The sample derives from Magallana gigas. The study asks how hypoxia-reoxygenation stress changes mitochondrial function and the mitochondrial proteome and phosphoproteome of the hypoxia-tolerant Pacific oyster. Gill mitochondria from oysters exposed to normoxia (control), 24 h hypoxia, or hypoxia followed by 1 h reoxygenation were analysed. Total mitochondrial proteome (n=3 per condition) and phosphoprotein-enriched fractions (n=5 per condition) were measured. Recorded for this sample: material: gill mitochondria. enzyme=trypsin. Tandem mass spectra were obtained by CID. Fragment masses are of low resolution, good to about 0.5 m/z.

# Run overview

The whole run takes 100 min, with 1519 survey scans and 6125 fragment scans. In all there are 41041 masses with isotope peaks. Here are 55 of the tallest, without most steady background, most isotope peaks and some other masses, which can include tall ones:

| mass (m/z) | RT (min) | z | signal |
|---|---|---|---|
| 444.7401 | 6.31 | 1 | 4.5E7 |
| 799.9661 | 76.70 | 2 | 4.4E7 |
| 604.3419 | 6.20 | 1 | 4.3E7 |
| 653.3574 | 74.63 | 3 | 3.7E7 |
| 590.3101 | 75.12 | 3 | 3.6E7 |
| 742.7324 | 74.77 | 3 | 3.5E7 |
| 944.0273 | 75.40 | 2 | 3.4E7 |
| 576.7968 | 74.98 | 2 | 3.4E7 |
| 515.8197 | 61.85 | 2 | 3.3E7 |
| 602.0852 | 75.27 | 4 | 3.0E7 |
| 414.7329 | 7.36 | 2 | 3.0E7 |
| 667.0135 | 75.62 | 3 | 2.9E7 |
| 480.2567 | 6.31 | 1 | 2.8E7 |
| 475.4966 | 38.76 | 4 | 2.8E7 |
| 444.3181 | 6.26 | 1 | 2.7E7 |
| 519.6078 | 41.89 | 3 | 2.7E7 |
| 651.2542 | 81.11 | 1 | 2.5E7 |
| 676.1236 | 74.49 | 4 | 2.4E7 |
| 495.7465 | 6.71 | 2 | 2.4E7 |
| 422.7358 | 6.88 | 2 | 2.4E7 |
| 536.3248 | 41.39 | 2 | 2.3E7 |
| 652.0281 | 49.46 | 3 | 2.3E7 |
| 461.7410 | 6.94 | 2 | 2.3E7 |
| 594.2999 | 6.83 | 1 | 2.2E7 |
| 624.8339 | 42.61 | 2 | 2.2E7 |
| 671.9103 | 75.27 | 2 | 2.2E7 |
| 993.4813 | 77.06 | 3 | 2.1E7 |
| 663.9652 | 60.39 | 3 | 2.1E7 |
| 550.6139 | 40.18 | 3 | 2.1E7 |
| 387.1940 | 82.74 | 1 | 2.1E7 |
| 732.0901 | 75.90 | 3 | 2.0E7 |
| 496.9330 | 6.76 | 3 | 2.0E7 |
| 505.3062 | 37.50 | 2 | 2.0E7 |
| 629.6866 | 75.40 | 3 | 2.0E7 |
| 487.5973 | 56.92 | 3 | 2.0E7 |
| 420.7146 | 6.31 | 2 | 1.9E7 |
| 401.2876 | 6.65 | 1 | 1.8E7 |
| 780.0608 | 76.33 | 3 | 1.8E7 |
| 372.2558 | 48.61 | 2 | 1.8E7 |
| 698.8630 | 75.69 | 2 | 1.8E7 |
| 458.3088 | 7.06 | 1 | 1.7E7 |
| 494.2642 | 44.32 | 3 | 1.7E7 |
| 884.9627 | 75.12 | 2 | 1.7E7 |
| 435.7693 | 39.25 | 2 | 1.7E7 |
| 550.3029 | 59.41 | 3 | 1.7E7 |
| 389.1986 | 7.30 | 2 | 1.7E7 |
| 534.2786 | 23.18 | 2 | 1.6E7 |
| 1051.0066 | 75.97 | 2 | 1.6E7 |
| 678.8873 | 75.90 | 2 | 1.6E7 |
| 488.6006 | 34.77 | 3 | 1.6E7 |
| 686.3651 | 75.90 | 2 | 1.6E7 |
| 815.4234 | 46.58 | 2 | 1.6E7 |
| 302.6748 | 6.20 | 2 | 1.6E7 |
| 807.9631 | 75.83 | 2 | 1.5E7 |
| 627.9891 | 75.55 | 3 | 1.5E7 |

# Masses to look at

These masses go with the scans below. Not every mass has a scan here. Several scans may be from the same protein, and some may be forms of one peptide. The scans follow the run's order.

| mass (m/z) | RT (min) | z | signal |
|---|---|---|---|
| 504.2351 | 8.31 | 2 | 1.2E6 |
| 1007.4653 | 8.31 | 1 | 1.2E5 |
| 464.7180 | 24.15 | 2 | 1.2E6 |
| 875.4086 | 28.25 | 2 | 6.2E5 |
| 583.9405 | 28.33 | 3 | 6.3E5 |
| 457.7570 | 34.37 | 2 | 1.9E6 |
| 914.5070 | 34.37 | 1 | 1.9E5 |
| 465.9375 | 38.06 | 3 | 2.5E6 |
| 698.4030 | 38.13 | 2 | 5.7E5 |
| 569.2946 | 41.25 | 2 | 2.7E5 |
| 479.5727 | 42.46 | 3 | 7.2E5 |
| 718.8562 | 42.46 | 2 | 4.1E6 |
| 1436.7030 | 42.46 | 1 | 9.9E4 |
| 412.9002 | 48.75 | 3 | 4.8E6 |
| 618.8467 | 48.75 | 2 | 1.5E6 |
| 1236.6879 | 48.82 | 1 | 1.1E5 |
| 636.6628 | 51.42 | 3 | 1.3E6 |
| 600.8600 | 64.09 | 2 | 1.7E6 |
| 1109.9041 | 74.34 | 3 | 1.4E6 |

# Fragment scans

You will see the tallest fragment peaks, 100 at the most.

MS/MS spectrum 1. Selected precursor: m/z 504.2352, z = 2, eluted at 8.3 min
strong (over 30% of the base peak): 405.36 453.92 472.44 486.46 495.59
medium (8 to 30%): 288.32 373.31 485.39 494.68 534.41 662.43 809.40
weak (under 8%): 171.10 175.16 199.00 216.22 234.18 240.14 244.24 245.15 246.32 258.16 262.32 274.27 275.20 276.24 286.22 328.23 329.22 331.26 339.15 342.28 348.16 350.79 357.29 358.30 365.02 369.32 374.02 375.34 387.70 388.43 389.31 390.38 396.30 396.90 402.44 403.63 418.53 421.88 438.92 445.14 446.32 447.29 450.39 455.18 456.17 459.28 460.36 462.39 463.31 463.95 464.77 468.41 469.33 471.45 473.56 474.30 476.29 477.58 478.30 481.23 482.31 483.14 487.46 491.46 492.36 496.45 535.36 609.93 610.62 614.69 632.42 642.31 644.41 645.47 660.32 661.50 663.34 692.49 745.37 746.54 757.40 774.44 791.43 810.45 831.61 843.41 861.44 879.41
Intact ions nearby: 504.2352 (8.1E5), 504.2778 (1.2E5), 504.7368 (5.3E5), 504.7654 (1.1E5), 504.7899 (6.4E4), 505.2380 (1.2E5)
Assignments: y2+ +SK (234.18), y3+ +N (348.16), y4+ +W (534.41), y5+ +Q (662.43), y6+ +M[Oxidation] (809.40), y6++ (405.36), y7++ +P (453.92), b4+ (474.30), b5+ +W (660.32), b6+ +N (774.44), y3-NH3+ (331.26), p-H2O++ (495.59), y4+ 13C (535.36), y5+ 13C (663.34), y6+ 13C (810.45)
What it could be:
1. TPM[Oxidation]QWNSK [0.99]

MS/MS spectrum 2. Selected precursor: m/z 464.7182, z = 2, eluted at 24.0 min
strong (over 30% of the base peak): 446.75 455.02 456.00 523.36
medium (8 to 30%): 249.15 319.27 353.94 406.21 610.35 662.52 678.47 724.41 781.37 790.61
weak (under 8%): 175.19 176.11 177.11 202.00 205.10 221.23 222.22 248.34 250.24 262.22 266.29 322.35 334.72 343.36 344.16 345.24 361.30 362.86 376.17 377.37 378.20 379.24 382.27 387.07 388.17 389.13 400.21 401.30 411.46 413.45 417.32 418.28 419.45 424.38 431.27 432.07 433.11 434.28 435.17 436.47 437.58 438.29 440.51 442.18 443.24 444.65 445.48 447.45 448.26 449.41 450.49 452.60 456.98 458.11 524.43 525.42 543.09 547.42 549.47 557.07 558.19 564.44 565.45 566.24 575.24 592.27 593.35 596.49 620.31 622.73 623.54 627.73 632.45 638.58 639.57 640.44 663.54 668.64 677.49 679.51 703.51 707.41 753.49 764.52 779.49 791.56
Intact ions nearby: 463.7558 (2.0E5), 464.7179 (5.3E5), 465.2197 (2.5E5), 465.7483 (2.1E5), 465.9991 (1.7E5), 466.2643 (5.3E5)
Assignments: y1+ +R (175.19), y5+ (523.36), y7+ +NS (724.41), y8+ +G (781.37), b2+ +FG (205.10), b4+ +NS (406.21), y7-NH3+ (707.41), y7-H2O++ (353.94), y3+ or b3+ (319.27), y6+ or b6+ (610.35), p-H2O++ (456.00), y5+ 13C (524.43)
What it could be:
1. FGNSGFGSR [0.99]

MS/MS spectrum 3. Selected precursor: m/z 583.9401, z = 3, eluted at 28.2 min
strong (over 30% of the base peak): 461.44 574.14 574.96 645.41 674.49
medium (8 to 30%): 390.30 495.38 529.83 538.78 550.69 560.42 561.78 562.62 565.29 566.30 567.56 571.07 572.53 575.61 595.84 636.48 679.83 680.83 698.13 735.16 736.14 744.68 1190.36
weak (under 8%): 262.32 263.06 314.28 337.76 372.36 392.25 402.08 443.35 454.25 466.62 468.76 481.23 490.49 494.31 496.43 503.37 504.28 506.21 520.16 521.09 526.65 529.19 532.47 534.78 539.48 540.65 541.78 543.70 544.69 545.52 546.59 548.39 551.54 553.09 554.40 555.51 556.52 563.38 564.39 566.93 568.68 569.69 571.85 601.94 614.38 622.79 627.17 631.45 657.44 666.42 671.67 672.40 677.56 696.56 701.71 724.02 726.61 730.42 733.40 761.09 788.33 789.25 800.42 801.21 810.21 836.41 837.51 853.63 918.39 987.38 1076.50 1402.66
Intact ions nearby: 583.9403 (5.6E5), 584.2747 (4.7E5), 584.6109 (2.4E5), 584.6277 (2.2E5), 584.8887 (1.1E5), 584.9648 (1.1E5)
Assignments: y2+ +SR (262.32), y3+ +Q (390.30), y4+ +A (461.44), y5+ +V (560.42), y6+ +N (674.49), y13++ (679.83), y14++ +E (744.68), b3+ +VYE (392.25), b4+ +N (506.21), b8+ (918.39), b10+ +SA (1076.50), b10++ (538.78), b11++ +N (595.84), b12++ +V (645.41), b13++ +A (680.83), y4-H2O+ (443.35), y6-NH3+ (657.44), b10-H2O++ (529.83), b12-H2O++ (636.48)
What it could be:
1. VYENGPEESANVAQSR [0.99]

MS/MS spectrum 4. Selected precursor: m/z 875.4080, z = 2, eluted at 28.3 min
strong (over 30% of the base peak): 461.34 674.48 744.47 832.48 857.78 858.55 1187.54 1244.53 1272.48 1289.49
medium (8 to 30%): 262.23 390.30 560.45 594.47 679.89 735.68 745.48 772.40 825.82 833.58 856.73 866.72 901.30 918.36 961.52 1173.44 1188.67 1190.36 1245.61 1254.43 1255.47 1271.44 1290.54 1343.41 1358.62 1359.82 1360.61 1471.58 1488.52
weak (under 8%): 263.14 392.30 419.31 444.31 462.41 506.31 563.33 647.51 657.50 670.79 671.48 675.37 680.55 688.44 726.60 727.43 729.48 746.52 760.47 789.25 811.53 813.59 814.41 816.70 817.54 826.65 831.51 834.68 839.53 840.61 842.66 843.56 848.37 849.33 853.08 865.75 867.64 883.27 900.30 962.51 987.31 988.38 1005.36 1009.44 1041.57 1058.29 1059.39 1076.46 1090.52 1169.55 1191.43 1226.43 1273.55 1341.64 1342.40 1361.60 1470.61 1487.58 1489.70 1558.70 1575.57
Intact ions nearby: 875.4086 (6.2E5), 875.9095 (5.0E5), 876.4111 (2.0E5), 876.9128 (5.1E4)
The same neutral mass as scan 3, at another charge and at about the same time. Recurring here: that scan's b10+, y2+, y3+, y4+, y5+, y6+, y13++ and y14++.
Assignments: y2+ +SR (262.23), y3+ +Q (390.30), y4+ +A (461.34), y5+ +V (560.45), y6+ +N (674.48), y8+ +SA (832.48), y9+ +E (961.52), y10+ +E (1090.52), y11+ +P (1187.54), y11++ (594.47), y12+ +G (1244.53), y13+ +N (1358.62), y13++ (679.89), y14+ +E (1487.58), y14++ (744.47), y15++ +Y (825.82), b3+ +VYE (392.30), b4+ +N (506.31), b5+ +G (563.33), b7+ +PE (789.25), b8+ +E (918.36), b9+ +S (1005.36), b10+ +A (1076.46), b11+ +N (1190.36), b12+ +V (1289.49), b13+ +A (1360.61), b14+ +Q (1488.52), y4-NH3+ (444.31), y11-H2O+ (1169.55), y13-NH3+ (1341.64), b7-NH3+ (772.40), b8-H2O+ (900.30), b8-NH3+ (901.30), b9-H2O+ (987.31), b9-NH3+ (988.38), b10-NH3+ (1059.39), b11-NH3+ (1173.44), b12-H2O+ (1271.44), b14-NH3+ (1471.58), b15-NH3+ (1558.70), p-H2O++ (866.72), y4+ 13C (462.41), y6+ 13C (675.37), y8+ 13C (833.58), y9+ 13C (962.51), y11+ 13C (1188.67), b11+ 13C (1191.43), y12+ 13C (1245.61), b12+ 13C (1290.54), y13+ 13C (1359.82), b13+ 13C (1361.60), b14+ 13C (1489.70)
What it could be:
1. VYENGPEESANVAQSR [0.99]

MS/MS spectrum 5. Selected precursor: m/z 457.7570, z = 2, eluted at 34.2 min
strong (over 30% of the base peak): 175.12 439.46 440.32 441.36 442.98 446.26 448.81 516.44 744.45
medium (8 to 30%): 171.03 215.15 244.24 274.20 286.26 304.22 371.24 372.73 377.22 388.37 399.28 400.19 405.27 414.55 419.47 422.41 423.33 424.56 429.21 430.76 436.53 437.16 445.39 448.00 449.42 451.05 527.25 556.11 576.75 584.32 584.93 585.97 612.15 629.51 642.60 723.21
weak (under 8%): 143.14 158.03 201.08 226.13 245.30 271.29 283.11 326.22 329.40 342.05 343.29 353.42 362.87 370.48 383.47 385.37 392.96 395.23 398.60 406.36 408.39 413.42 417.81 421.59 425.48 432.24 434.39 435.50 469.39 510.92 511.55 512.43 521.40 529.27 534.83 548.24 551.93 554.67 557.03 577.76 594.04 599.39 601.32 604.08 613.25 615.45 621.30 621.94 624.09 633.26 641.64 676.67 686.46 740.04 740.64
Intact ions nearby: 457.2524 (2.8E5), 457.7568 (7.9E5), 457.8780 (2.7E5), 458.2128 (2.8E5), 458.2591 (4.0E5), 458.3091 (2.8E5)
Assignments: y1+ +R (175.12), y2+ +V (274.20), y3+ +N (388.37), y4+ +Q (516.44), y5+ +I (629.51), y6+ +D (744.45), b3+ +GLD (286.26), b4+ +I (399.28), a2+ (143.14), p-H2O++ (448.81)
What it could be:
1. GLDIQNVR [0.99]

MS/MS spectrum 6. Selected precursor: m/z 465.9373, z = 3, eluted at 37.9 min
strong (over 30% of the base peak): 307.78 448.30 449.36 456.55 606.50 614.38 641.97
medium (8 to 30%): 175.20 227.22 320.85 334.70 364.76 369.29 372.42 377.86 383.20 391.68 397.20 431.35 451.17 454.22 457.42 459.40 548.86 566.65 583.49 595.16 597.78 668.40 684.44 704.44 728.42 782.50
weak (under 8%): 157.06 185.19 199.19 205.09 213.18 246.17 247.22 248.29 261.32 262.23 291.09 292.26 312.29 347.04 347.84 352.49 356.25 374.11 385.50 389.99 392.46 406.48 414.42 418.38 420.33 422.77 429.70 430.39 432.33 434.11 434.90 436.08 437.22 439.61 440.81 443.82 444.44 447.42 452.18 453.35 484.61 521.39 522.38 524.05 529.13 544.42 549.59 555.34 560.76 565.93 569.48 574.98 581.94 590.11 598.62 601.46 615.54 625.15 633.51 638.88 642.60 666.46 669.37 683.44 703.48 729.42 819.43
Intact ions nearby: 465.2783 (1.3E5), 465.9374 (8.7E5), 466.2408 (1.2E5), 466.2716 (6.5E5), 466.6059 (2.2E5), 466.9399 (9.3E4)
Assignments: y5+ (614.38), y5++ (307.78), y6+ +N (728.42), y6++ (364.76), y9++ +RLV (548.86), y10++ +D (606.50), y11++ +A (641.97), b2+ +LA (185.19), b6+ (668.40), b6++ (334.70), b7+ +N (782.50), b7++ (391.68), b8-H2O++ (431.35), b7-NH3++ or b7-H2O++ (383.20), y5+ 13C (615.54), b6+ 13C (669.37), y6+ 13C (729.42)
What it could be:
1. LADRLVNPEQIK [0.99]

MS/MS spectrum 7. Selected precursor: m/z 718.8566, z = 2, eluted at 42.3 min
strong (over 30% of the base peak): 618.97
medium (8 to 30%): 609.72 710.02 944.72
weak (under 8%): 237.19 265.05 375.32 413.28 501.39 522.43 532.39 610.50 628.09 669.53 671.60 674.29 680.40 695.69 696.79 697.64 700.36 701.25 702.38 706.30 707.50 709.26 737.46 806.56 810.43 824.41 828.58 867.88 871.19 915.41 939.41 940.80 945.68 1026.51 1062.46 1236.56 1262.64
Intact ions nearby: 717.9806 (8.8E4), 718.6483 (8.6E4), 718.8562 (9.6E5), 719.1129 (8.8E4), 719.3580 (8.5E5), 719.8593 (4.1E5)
Assignments: y4+ (522.43), y7+ +GAS (737.46), y8+ +S (824.41), y9+ +D (939.41), y10+ +S (1026.51), y12+ +PL (1236.56), y12++ (618.97), b7+ (700.36), y12-H2O++ or y5+ (609.72), p-H2O++ (710.02)
What it could be:
1. VTPLSDSGASFAER [0.99]

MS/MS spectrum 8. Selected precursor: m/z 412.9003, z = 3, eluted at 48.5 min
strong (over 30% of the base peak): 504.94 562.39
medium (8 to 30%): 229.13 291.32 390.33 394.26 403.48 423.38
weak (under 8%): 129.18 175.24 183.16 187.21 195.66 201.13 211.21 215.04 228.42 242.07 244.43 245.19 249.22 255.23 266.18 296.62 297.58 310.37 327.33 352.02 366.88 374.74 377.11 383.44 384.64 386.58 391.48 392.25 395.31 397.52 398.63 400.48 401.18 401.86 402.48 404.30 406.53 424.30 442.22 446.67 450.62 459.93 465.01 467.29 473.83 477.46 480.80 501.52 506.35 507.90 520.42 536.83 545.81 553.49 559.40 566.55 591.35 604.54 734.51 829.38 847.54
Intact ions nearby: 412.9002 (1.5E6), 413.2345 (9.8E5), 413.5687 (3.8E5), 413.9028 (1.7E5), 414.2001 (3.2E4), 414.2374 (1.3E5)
Assignments: y3+ +GSK (291.32), y4+ +V (390.33), y6+ +DV (604.54), y7++ +K (366.88), y8++ +L (423.38), y9++ +Y (504.94), y10++ +D (562.39), b2+ +LD (229.13), b7+ (847.54), y1-H2O+ (129.18), y10-H2O++ (553.49), a2+ (201.13), y4+ 13C (391.48)
What it could be:
1. LDYLKDVVGSK [0.99]

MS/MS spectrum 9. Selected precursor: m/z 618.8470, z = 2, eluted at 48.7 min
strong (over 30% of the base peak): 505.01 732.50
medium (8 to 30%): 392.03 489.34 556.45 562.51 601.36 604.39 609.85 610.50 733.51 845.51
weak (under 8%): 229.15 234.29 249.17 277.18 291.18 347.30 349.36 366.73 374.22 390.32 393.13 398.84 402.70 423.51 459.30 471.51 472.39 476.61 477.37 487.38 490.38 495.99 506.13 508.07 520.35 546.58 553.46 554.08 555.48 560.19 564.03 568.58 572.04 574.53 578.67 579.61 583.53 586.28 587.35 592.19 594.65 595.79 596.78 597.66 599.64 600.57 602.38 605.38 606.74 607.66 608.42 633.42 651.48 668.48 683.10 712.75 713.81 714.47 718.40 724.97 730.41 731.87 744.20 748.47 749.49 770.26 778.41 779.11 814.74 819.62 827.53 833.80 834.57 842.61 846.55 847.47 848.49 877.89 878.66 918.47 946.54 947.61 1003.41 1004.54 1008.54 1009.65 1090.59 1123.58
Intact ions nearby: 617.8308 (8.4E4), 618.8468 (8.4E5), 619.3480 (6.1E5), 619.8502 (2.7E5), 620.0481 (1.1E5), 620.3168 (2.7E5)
The same neutral mass as scan 8, at another charge and at about the same time. The peaks in common include that scan's b7+, y3+, y4+, y6+, y7++, y9++ and y10++.
Assignments: y3+ +GSK (291.18), y4+ +V (390.32), y5+ +V (489.34), y6+ +D (604.39), y7+ +K (732.50), y7++ (366.73), y8+ +L (845.51), y9+ +Y (1008.54), y9++ (505.01), y10++ +D (562.51), b3+ +LDY (392.03), b6+ +LKD (748.47), b7+ +V (847.47), b8+ +V (946.54), b10+ +GS (1090.59), y6-H2O+ (586.28), y7-H2O+ (714.47), b4-H2O+ (487.38), b6-H2O+ (730.41), a4+ (477.37), p-H2O++ (609.85), b3+ 13C (393.13), y5+ 13C (490.38), y7+ 13C (733.51), b6+ 13C (749.49), y8+ 13C (846.55), b7+ 13C (848.49), b8+ 13C (947.61), y9+ 13C (1009.65)
What it could be:
1. LDYLKDVVGSK [0.99]

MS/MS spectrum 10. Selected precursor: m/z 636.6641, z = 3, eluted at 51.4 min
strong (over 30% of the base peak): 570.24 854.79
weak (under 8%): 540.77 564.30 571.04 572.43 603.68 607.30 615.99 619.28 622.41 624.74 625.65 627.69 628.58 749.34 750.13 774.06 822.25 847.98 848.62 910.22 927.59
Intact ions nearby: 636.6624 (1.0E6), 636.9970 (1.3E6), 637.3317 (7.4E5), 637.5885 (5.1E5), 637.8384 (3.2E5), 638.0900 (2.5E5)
Assignments: y9++ (540.77), y16++ (854.79), y16+++ (570.24)
What it could be:
1. VTPLSDSGASFAERIETK [0.60]

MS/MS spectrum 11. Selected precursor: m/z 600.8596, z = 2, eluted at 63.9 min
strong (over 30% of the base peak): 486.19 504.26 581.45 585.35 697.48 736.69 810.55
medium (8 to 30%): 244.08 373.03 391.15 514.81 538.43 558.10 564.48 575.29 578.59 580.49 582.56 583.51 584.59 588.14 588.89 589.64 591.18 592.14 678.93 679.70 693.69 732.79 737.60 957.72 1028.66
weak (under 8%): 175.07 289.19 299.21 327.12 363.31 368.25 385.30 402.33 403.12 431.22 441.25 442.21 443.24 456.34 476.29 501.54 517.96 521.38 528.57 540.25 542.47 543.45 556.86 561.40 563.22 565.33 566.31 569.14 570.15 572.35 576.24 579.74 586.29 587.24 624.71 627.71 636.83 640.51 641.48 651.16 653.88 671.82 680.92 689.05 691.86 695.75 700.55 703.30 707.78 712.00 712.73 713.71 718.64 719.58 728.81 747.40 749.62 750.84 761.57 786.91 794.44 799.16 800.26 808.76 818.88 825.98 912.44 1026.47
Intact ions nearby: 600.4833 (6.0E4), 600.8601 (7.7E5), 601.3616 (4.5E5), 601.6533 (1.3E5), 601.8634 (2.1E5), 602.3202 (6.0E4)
Assignments: y1+ +R (175.07), y2+ +N (289.19), y3+ +L (402.33), y6+ +VPV (697.48), y7+ +L (810.55), y8+ +F (957.72), y9+ +A (1028.66), y9++ (514.81), b3+ +TAA (244.08), b4+ +F (391.15), b5+ +L (504.26), b7+ +VP (700.55), b6-H2O+ (585.35), a4+ (363.31), b6-H2O+ 13C (586.29)
What it could be:
1. TAAFLVPVLNR [0.99]

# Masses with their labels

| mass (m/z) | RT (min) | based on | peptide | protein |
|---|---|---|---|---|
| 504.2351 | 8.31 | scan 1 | TPM[Oxidation]QWNSK | Glycosyl hydrolase family 13 catalytic domain-containing protein (A0A8W8I5U2) |
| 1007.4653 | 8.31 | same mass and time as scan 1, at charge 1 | TPM[Oxidation]QWNSK | Glycosyl hydrolase family 13 catalytic domain-containing protein (A0A8W8I5U2) |
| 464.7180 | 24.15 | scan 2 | FGNSGFGSR | RNA helicase (A0A8W8MU34) |
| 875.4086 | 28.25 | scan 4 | VYENGPEESANVAQSR | RNA helicase (A0A8W8MU34) |
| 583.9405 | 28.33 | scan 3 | VYENGPEESANVAQSR | RNA helicase (A0A8W8MU34) |
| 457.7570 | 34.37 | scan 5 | GLDIQNVR | RNA helicase (A0A8W8MU34) |
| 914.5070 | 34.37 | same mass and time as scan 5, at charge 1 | GLDIQNVR | RNA helicase (A0A8W8MU34) |
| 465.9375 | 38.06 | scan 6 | LADRLVNPEQIK | Glycosyl hydrolase family 13 catalytic domain-containing protein (A0A8W8I5U2) |
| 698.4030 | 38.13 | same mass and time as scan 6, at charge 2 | LADRLVNPEQIK | Glycosyl hydrolase family 13 catalytic domain-containing protein (A0A8W8I5U2) |
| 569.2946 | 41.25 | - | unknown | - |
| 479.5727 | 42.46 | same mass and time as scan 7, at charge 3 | VTPLSDSGASFAER | a variant or close relative of Glycosyl hydrolase family 13 catalytic domain-containing protein (A0A8W8I5U2) |
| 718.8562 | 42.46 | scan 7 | VTPLSDSGASFAER | a variant or close relative of Glycosyl hydrolase family 13 catalytic domain-containing protein (A0A8W8I5U2) |
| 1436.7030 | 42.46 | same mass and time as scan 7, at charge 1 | VTPLSDSGASFAER | a variant or close relative of Glycosyl hydrolase family 13 catalytic domain-containing protein (A0A8W8I5U2) |
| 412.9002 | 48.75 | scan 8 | LDYLKDVVGSK | Glycosyl hydrolase family 13 catalytic domain-containing protein (A0A8W8I5U2) |
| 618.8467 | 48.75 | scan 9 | LDYLKDVVGSK | Glycosyl hydrolase family 13 catalytic domain-containing protein (A0A8W8I5U2) |
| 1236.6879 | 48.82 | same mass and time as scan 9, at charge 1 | LDYLKDVVGSK | Glycosyl hydrolase family 13 catalytic domain-containing protein (A0A8W8I5U2) |
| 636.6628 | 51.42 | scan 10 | VTPLSDSGASFAERIETK (uncertain) | a variant or close relative of Glycosyl hydrolase family 13 catalytic domain-containing protein (A0A8W8I5U2), if the peptide is right |
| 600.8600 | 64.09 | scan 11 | TAAFLVPVLNR | RNA helicase (A0A8W8MU34) |
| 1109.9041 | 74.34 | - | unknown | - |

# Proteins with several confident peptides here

- Scans 1, 6, 7, 8 and 9: 4 peptides of Glycosyl hydrolase family 13 catalytic domain-containing protein (A0A8W8I5U2, Magallana gigas) or of its close relatives. Scan 10 may belong here too.
- Scans 2, 3, 4, 5 and 11: 4 peptides of RNA helicase (A0A8W8MU34, Magallana gigas). These scans cover residues 361-387, 634-641 and 722-730 of its 793 residues.